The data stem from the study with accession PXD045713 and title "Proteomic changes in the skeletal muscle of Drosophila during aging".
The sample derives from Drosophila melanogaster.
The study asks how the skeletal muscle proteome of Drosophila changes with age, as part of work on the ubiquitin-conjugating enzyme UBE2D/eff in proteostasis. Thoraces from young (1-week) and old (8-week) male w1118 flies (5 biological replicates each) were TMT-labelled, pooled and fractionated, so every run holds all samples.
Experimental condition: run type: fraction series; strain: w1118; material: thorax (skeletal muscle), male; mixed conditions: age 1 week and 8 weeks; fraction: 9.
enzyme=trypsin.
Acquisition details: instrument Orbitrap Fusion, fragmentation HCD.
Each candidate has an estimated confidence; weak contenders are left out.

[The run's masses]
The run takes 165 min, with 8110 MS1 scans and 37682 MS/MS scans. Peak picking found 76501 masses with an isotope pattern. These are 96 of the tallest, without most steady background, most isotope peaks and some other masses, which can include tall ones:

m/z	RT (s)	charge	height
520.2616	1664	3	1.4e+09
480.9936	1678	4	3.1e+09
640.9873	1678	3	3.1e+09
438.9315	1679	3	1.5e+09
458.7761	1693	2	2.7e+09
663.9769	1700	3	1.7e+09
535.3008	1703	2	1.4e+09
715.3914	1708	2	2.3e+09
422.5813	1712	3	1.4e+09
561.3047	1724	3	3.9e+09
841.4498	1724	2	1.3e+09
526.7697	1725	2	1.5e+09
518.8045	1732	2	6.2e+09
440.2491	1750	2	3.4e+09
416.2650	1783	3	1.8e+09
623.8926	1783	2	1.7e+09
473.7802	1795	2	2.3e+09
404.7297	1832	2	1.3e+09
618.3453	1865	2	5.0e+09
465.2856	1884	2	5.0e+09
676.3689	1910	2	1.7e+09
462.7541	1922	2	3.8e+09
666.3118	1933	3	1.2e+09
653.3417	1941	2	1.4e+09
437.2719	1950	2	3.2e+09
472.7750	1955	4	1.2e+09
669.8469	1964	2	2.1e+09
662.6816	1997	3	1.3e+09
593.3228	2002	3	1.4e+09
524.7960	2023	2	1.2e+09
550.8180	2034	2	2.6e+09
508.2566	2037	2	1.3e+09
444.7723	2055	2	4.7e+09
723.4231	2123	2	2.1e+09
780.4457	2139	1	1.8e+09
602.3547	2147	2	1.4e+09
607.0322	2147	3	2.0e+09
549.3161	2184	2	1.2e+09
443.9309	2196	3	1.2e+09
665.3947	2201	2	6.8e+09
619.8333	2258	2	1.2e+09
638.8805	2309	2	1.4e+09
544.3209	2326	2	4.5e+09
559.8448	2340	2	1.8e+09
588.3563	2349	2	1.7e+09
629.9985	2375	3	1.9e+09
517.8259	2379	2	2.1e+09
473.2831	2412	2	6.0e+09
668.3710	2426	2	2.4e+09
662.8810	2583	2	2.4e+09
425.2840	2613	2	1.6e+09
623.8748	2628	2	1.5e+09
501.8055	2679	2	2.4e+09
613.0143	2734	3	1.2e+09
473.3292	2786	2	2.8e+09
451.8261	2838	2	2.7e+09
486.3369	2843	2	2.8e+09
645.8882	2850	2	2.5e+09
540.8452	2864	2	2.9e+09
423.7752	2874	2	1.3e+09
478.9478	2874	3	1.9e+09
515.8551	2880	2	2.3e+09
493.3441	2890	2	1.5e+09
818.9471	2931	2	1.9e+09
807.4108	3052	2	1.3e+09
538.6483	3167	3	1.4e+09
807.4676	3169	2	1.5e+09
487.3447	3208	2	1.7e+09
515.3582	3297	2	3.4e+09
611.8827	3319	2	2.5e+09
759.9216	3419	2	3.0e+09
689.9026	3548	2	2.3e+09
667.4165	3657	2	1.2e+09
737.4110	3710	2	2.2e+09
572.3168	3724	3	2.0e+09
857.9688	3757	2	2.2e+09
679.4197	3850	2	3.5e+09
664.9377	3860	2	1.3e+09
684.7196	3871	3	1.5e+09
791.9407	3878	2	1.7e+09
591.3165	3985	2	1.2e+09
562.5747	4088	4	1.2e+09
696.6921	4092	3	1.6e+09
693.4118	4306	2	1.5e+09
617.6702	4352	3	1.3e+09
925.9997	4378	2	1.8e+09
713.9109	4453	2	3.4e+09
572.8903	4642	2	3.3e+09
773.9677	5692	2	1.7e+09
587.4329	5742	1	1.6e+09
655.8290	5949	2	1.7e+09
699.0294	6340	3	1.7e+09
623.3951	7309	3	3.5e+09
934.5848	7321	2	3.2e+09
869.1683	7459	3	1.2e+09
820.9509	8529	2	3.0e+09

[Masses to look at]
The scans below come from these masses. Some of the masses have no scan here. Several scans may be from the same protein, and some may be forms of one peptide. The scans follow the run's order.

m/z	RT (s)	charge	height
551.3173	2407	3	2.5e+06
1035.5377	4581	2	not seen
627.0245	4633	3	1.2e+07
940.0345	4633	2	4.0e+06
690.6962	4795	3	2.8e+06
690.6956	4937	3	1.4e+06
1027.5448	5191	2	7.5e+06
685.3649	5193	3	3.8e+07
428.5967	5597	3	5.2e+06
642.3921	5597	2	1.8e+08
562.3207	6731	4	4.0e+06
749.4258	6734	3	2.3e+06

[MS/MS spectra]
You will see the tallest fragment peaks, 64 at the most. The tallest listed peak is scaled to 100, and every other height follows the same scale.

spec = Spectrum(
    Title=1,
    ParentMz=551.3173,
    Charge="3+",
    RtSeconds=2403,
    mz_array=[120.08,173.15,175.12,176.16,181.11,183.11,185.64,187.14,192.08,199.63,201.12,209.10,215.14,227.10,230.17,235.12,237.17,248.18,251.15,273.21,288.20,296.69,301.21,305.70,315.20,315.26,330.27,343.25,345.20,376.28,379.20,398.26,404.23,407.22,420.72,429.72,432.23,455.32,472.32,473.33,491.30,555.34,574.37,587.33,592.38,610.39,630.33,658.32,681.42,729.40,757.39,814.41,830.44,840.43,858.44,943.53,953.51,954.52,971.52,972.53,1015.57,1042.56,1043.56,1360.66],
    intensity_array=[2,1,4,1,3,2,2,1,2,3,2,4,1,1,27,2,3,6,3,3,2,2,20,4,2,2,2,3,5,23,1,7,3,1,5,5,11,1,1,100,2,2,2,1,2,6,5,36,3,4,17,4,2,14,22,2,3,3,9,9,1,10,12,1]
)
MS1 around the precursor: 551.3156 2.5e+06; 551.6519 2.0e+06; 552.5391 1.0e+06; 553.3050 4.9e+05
Sequences that fit:
* (tmt)-DSPEVTLAHPK(tmt) [99%]
Protein: Sosondowah, isoform G (sowah, B7Z0B0)
Fragment ions:
ion	m/z
AH-CO internal	181.11
VT-H2O internal	183.11
TL-CO internal	187.14
VT internal	201.12
AH internal	209.10
TL internal	215.14
PE internal	227.10
cleaved tag	230.17
HP internal	235.12
y2²⁺	237.17
y3²⁺	305.70
b1	345.20
y1	376.28
a2	404.23
b2	432.23
y2-H2O	455.32
y2	473.33
y3-H2O	592.38
y3	610.39
a4	630.33
b4	658.32
y4	681.42
a5	729.40
b5	757.39
a6	830.44
b6-H2O	840.43
b6	858.44
a7	943.53
b7-H2O	953.51
b7-H2O 13C	954.52
b7	971.52
b7 13C	972.53
b8	1042.56
b8 13C	1043.56

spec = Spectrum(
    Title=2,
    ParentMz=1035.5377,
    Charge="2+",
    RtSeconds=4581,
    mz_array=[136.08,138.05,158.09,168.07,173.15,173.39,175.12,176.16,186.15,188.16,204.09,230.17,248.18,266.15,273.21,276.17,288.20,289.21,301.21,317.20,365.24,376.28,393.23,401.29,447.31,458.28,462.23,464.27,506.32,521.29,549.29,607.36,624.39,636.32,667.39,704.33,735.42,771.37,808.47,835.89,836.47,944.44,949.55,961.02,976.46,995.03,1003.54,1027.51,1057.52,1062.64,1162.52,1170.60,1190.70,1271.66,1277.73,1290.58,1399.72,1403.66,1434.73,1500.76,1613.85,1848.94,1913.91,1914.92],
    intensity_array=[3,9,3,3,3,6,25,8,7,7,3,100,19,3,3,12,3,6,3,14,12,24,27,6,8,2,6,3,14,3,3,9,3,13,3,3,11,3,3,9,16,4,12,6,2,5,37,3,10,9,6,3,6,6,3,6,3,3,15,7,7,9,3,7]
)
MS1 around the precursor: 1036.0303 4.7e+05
Sequences that fit:
* (tmt)-YLTQTLLQSGPSM(ox)ETR [99%]
Protein: non-specific serine/threonine protein kinase (fray, A0A126GUV7)
Fragment ions:
ion	m/z
immonium Y	136.08
y1-NH3	158.09
y1	175.12
cleaved tag	230.17
y2	276.17
a1	365.24
b1	393.23
b2	506.32
b3	607.36
b4	735.42
a5	808.47
b5	836.47
y9-CH4SO	944.44
b6	949.55
p-CH4SO²⁺	1003.54
y10-CH4SO	1057.52
b7	1062.64
y11-CH4SO	1170.60
b8	1190.70
y12-CH4SO	1271.66
b9	1277.73
y13-CH4SO	1399.72
y14-CH4SO	1500.76
y15-CH4SO	1613.85

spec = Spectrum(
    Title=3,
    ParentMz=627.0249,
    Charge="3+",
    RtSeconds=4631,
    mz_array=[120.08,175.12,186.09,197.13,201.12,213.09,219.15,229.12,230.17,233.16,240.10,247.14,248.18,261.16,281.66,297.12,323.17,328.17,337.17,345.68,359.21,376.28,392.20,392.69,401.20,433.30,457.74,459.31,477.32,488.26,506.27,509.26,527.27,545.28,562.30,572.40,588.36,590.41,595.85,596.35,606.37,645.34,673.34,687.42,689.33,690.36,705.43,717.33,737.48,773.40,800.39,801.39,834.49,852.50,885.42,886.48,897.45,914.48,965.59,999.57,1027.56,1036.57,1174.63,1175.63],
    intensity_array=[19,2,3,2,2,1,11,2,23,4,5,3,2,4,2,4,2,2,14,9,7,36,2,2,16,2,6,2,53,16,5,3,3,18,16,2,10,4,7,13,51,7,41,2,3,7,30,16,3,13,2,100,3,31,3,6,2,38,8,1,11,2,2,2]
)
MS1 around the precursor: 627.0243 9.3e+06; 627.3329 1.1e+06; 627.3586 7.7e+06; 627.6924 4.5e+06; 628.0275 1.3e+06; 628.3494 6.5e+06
Sequences that fit:
* (tmt)-EEGQQIIFVETK(tmt) [99%]
Protein: MIP22185p (CG10472-RA, D5SHQ0)
Fragment ions:
ion	m/z
immonium F	120.08
GQ internal	186.09
VE-CO internal	201.12
FV-CO internal	219.15
VE internal	229.12
cleaved tag	230.17
IF-CO internal	233.16
FV internal	247.14
IF internal	261.16
b1	359.21
y1	376.28
y2-H2O	459.31
y2	477.32
b2	488.26
b3-H2O	527.27
b3	545.28
y3-H2O	588.36
y3	606.37
a4	645.34
b4	673.34
y4-H2O	687.42
y4	705.43
a5	773.40
b5	801.39
y5-H2O	834.49
y5	852.50
a6	886.48
b6-NH3	897.45
b6	914.48
y6	965.59
a7	999.57
b7	1027.56
b8	1174.63

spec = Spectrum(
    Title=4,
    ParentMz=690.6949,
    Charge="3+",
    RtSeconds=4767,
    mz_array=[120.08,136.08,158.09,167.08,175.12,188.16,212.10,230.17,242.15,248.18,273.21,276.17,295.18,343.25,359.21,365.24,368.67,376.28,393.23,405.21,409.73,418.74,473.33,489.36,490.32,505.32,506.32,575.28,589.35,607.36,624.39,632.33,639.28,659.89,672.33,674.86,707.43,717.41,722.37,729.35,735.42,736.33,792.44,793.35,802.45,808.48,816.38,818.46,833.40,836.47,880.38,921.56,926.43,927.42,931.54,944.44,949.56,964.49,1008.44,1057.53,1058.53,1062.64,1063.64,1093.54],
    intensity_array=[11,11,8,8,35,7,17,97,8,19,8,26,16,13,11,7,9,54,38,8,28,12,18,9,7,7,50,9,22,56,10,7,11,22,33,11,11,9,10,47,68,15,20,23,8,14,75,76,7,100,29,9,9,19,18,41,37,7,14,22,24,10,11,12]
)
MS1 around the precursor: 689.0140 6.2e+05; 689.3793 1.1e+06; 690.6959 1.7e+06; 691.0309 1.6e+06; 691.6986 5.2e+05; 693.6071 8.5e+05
Same neutral mass as scan 2, in a different charge state, but 3 min later. Recurring here: scan 2's b2, b3, b4, b5, b6, b7, y1 and y2.
Sequences that fit:
* (tmt)-YLTQTLLQSGPSM(ox)ETR [99%]
Protein: non-specific serine/threonine protein kinase (fray, A0A126GUV7)
Fragment ions:
ion	m/z
immonium Y	136.08
y1-NH3	158.09
y1	175.12
cleaved tag	230.17
LQ internal	242.15
y2	276.17
a1	365.24
y6²⁺	368.67
b1	393.23
y3	405.21
b2	506.32
y5-CH4SO	575.28
b3-H2O	589.35
b3	607.36
y5	639.28
y6-CH4SO	672.33
a4	707.43
b4-H2O	717.41
y7-CH4SO	729.35
b4	735.42
y6	736.33
y7	793.35
a5	808.48
y8-CH4SO	816.38
b5-H2O	818.46
b5	836.47
y8	880.38
a6	921.56
b6-H2O	931.54
y9-CH4SO	944.44
b6	949.56
y9	1008.44
y10-CH4SO	1057.53
y10-CH4SO 13C	1058.53
b7	1062.64
b7 13C	1063.64

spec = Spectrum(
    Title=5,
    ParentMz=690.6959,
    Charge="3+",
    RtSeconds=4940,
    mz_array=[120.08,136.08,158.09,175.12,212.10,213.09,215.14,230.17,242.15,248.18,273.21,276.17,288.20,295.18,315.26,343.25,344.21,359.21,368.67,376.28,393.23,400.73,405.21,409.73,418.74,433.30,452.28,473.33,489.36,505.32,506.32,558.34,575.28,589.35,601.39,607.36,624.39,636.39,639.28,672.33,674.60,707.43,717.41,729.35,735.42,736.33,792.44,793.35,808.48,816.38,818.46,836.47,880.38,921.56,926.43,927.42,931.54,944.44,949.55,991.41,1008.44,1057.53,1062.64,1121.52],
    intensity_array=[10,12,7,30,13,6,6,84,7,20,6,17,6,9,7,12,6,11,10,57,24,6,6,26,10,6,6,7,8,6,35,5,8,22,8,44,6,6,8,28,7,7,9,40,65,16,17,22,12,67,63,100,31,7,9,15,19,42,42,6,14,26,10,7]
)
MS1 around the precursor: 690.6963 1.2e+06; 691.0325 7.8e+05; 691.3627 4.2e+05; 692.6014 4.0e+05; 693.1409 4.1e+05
Same precursor as scan 4, but 3 min later. Shared peaks include scan 4's y2, y3, y5, y6, y6²⁺, y7, y8 and y9.
Sequences that fit:
* (tmt)-YLTQTLLQSGPSM(ox)ETR [99%]
Protein: non-specific serine/threonine protein kinase (fray, A0A126GUV7)
Fragment ions:
ion	m/z
immonium Y	136.08
y1-NH3	158.09
y1	175.12
LT internal	215.14
cleaved tag	230.17
LQ internal	242.15
y2	276.17
y6²⁺	368.67
b1	393.23
y3	405.21
b2	506.32
y5-CH4SO	575.28
b3-H2O	589.35
b3	607.36
y5	639.28
y6-CH4SO	672.33
a4	707.43
b4-H2O	717.41
y7-CH4SO	729.35
b4	735.42
y6	736.33
y7	793.35
a5	808.48
y8-CH4SO	816.38
b5-H2O	818.46
b5	836.47
y8	880.38
a6	921.56
b6-H2O	931.54
y9-CH4SO	944.44
b6	949.55
y9-NH3	991.41
y9	1008.44
y10-CH4SO	1057.53
b7	1062.64
y10	1121.52

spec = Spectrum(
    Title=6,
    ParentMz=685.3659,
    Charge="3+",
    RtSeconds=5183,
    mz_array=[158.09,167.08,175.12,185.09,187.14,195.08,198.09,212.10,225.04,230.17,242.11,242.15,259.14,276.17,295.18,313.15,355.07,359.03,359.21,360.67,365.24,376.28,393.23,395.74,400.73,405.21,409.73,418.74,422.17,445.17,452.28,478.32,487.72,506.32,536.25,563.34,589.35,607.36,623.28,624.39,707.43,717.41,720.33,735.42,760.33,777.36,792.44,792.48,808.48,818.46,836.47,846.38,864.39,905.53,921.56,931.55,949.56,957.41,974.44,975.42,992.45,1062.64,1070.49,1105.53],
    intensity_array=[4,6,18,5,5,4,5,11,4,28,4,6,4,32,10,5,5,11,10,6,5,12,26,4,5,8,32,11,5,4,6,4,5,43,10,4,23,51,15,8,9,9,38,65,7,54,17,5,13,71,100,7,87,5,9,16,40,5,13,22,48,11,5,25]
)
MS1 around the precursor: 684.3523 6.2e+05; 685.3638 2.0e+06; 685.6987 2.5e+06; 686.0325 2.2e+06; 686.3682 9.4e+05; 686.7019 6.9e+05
Relative to scan 2, this peptide measures about 15.98 Da lighter. Recurring here: that scan's b2, b3, b4, b5, b6, b7, y1 and y2.
Sequences that fit:
* (tmt)-YLTQTLLQSGPSMETR [99%]
Protein: non-specific serine/threonine protein kinase (fray, A0A126GUV7)
Fragment ions:
ion	m/z
y1-NH3	158.09
PS-H2O internal	167.08
y1	175.12
PS internal	185.09
cleaved tag	230.17
SGP internal	242.11
LQ internal	242.15
y2-NH3	259.14
y2	276.17
y6²⁺	360.67
a1	365.24
b1	393.23
y3	405.21
PSME internal	445.17
a2	478.32
y9-H2O²⁺	487.72
b2	506.32
y4	536.25
b3-H2O	589.35
b3	607.36
y5	623.28
a4	707.43
b4-H2O	717.41
y6	720.33
b4	735.42
y7-NH3	760.33
y7	777.36
a5	808.48
b5-H2O	818.46
b5	836.47
y8-H2O	846.38
y8	864.39
a6	921.56
b6-H2O	931.55
b6	949.56
y9-H2O	974.44
y9-NH3	975.42
y9	992.45
b7	1062.64
y10	1105.53

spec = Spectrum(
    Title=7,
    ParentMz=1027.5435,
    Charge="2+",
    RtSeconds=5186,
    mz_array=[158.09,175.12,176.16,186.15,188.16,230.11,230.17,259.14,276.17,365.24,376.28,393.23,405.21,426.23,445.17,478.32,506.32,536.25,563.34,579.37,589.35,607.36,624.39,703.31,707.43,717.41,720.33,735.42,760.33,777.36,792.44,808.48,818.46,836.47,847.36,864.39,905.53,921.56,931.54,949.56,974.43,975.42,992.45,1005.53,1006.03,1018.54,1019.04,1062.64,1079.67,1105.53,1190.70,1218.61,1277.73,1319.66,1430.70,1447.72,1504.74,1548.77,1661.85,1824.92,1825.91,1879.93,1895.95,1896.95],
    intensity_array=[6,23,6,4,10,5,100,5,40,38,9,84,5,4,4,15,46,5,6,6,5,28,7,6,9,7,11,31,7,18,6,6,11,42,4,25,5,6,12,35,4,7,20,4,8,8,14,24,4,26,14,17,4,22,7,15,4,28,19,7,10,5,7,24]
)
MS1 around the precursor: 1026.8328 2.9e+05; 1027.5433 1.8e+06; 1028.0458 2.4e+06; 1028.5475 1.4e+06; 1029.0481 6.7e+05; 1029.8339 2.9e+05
Same neutral mass as scan 6, in a different charge state and at about the same time. The peaks in common include that scan's y2, y3, y4, y6, y7, y8, y9 and y10.
Sequences that fit:
* (tmt)-YLTQTLLQSGPSMETR [99%]
Protein: non-specific serine/threonine protein kinase (fray, A0A126GUV7)
Fragment ions:
ion	m/z
y1-NH3	158.09
y1	175.12
TQ internal	230.11
cleaved tag	230.17
y2-NH3	259.14
y2	276.17
a1	365.24
b1	393.23
y3	405.21
PSME internal	445.17
a2	478.32
b2	506.32
y4	536.25
a3	579.37
b3-H2O	589.35
b3	607.36
y6-NH3	703.31
a4	707.43
b4-H2O	717.41
y6	720.33
b4	735.42
y7-NH3	760.33
y7	777.36
a5	808.48
b5-H2O	818.46
b5	836.47
y8-NH3	847.36
y8	864.39
a6	921.56
b6-H2O	931.54
b6	949.56
y9-H2O	974.43
y9-NH3	975.42
y9	992.45
p-H2O²⁺	1018.54
p-NH3²⁺	1019.04
b7	1062.64
y10	1105.53
b8	1190.70
y11	1218.61
b9	1277.73
y12	1319.66
y13-NH3	1430.70
y13	1447.72
y14	1548.77
y15	1661.85

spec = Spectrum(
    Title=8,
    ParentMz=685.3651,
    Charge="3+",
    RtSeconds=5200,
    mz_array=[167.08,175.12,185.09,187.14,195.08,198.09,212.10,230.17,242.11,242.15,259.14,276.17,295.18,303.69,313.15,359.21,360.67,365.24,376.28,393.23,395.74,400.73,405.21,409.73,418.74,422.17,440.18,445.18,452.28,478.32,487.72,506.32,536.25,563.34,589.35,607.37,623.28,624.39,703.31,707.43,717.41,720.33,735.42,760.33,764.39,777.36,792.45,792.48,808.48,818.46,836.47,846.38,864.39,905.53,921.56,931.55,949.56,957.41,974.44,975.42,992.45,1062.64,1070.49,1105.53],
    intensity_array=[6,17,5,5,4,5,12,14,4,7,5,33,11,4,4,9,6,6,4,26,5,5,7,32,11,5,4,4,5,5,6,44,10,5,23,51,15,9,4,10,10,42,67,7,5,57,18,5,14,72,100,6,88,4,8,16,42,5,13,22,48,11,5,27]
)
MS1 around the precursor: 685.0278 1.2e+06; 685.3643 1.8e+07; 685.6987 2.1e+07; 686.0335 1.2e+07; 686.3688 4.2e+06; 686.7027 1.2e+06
The same neutral mass as scan 7, at another charge and at about the same time. The peaks in common include scan 7's y2, y3, y4, y6, y7, y8, y9 and y10.
Sequences that fit:
* (tmt)-YLTQTLLQSGPSMETR [99%]
Protein: non-specific serine/threonine protein kinase (fray, A0A126GUV7)
Fragment ions:
ion	m/z
PS-H2O internal	167.08
y1	175.12
PS internal	185.09
cleaved tag	230.17
SGP internal	242.11
LQ internal	242.15
y2-NH3	259.14
y2	276.17
y6²⁺	360.67
a1	365.24
b1	393.23
y3	405.21
PSME internal	445.18
a2	478.32
y9-H2O²⁺	487.72
b2	506.32
y4	536.25
b3-H2O	589.35
b3	607.37
y5	623.28
y6-NH3	703.31
a4	707.43
b4-H2O	717.41
y6	720.33
b4	735.42
y7-NH3	760.33
y7	777.36
a5	808.48
b5-H2O	818.46
b5	836.47
y8-H2O	846.38
y8	864.39
a6	921.56
b6-H2O	931.55
b6	949.56
y9-H2O	974.44
y9-NH3	975.42
y9	992.45
b7	1062.64
y10	1105.53

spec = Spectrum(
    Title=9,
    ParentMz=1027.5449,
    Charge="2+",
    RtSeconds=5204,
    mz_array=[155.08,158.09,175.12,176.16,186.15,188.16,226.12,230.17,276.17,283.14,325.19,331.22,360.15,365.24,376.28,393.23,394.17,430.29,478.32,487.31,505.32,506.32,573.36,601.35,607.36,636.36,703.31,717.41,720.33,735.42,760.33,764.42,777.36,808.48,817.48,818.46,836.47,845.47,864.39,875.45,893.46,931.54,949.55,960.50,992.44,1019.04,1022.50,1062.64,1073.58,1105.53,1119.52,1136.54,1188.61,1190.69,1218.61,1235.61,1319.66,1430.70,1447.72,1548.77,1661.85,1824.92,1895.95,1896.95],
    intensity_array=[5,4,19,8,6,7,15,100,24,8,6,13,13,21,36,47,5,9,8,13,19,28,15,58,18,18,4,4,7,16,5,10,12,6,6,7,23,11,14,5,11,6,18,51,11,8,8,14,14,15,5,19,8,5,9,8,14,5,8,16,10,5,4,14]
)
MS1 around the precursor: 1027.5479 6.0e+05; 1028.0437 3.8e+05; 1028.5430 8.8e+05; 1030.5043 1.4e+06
The same neutral mass as scan 6, in a different charge state and at about the same time. Shared peaks include that scan's b7, y1, y2, y6, y7, y8, y9 and y10.
Sequences that fit:
* (tmt)-YLTQTLLQSGPSMETR [99%]
Protein: non-specific serine/threonine protein kinase (fray, A0A126GUV7)
Fragment ions:
ion	m/z
GP internal	155.08
y1-NH3	158.09
y1	175.12
cleaved tag	230.17
y2	276.17
a1	365.24
b1	393.23
a2	478.32
b2	506.32
b3	607.36
y6-NH3	703.31
b4-H2O	717.41
y6	720.33
b4	735.42
y7-NH3	760.33
y7	777.36
a5	808.48
b5-H2O	818.46
b5	836.47
y8	864.39
b6-H2O	931.54
b6	949.55
y9	992.44
p-NH3²⁺	1019.04
b7	1062.64
y10	1105.53
b8	1190.69
y11	1218.61
y12	1319.66
y13-NH3	1430.70
y13	1447.72
y14	1548.77
y15	1661.85

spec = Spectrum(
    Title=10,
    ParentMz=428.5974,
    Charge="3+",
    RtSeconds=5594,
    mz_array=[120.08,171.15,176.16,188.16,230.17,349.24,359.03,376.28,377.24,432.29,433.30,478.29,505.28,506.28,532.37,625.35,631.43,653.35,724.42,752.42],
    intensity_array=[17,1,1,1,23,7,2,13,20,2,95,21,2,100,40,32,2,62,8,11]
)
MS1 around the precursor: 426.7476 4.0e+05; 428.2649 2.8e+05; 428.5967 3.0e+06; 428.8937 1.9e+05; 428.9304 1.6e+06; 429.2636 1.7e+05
Sequences that fit:
* (tmt)-FEFVVGK(tmt) [99%]
Protein: non-specific serine/threonine protein kinase (fray, A0A126GUV7)
Fragment ions:
ion	m/z
immonium F	120.08
cleaved tag	230.17
a1	349.24
y1	376.28
b1	377.24
y2	433.30
a2	478.29
b2	506.28
y3	532.37
a3	625.35
y4	631.43
b3	653.35
a4	724.42
b4	752.42

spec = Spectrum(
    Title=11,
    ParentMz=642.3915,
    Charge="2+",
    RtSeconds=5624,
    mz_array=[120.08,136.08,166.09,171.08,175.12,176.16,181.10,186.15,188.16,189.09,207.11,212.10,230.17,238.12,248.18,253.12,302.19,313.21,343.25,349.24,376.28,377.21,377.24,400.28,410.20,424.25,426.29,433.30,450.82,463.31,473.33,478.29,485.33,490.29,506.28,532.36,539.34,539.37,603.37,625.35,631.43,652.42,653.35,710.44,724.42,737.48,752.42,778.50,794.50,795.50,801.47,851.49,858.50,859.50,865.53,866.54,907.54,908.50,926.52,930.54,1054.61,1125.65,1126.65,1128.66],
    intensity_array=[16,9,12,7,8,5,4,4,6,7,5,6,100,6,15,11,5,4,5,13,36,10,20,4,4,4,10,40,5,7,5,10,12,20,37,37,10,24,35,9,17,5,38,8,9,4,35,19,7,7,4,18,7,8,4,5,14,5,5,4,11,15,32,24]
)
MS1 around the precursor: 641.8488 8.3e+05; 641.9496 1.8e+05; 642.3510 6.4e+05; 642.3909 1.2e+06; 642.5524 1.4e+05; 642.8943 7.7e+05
The same neutral mass as scan 10, in a different charge state. The peaks in common include scan 10's b1, b2, b3, b4, y1, y2, y3 and y4.
Sequences that fit:
* (tmt)-FEFVVGK(tmt) [99%]
Protein: non-specific serine/threonine protein kinase (fray, A0A126GUV7)
Fragment ions:
ion	m/z
immonium F	120.08
cleaved tag	230.17
a1	349.24
y1	376.28
b1	377.24
y2	433.30
a2	478.29
b2	506.28
y3	532.36
a3	625.35
y4	631.43
b3	653.35
a4	724.42
b4	752.42
y5	778.50
b5	851.49
y6	907.54
b6	908.50

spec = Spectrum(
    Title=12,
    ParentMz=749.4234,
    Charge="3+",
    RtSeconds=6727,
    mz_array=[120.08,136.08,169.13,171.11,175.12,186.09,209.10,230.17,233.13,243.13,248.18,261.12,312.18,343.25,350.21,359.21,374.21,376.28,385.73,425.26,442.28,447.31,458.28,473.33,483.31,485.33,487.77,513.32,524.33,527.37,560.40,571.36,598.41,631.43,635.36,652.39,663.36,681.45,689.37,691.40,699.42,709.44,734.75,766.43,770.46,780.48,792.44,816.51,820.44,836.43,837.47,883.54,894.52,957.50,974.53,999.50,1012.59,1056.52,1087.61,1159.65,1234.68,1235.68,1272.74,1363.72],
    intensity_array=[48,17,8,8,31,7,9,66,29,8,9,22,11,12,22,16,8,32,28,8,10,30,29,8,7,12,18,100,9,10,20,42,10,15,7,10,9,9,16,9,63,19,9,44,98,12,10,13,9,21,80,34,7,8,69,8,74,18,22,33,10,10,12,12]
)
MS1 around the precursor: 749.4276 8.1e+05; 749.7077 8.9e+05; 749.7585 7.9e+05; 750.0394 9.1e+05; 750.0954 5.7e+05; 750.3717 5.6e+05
Sequences that fit:
* (tmt)-EVLQALEFLHANQVIHR [99%]
Protein: Serine/threonine-protein kinase Pak (Pak, Q9VI13)
Fragment ions:
ion	m/z
immonium F	120.08
y1	175.12
AN internal	186.09
HA internal	209.10
cleaved tag	230.17
LE internal	243.13
y2	312.18
b1	359.21
y3	425.26
b2	458.28
y8²⁺	487.77
y4	524.33
b3	571.36
y5-NH3	635.36
y5	652.39
b4	699.42
y6	766.43
b5	770.46
y7-NH3	820.44
y7	837.47
b6	883.54
y8-NH3	957.50
y8	974.53
b7	1012.59
y9	1087.61
b8	1159.65
y10	1234.68
y10 13C	1235.68
b9	1272.74
y11	1363.72

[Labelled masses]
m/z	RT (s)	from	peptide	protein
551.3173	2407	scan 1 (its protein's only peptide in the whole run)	(tmt)-DSPEVTLAHPK(tmt)	sowah (rests on one peptide)
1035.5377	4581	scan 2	(tmt)-YLTQTLLQSGPSM(ox)ETR	fray
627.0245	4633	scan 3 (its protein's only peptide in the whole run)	(tmt)-EEGQQIIFVETK(tmt)	MIP22185p (D5SHQ0) (rests on one peptide)
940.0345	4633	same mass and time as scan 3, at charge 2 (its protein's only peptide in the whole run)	(tmt)-EEGQQIIFVETK(tmt)	MIP22185p (D5SHQ0) (rests on one peptide)
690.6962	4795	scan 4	(tmt)-YLTQTLLQSGPSM(ox)ETR	fray
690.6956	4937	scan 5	(tmt)-YLTQTLLQSGPSM(ox)ETR	fray
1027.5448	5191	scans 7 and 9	(tmt)-YLTQTLLQSGPSMETR	fray
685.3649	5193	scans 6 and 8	(tmt)-YLTQTLLQSGPSMETR	fray
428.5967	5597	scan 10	(tmt)-FEFVVGK(tmt)	fray
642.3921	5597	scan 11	(tmt)-FEFVVGK(tmt)	fray
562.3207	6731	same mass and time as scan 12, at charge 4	(tmt)-EVLQALEFLHANQVIHR	Pak
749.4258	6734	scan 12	(tmt)-EVLQALEFLHANQVIHR	Pak

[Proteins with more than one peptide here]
- Scans 2, 4, 5, 6, 7, 8, 9, 10 and 11: 2 peptides of non-specific serine/threonine protein kinase (fray, A0A126GUV7). These scans cover residues 475-490 and 631-637 of its 707 residues.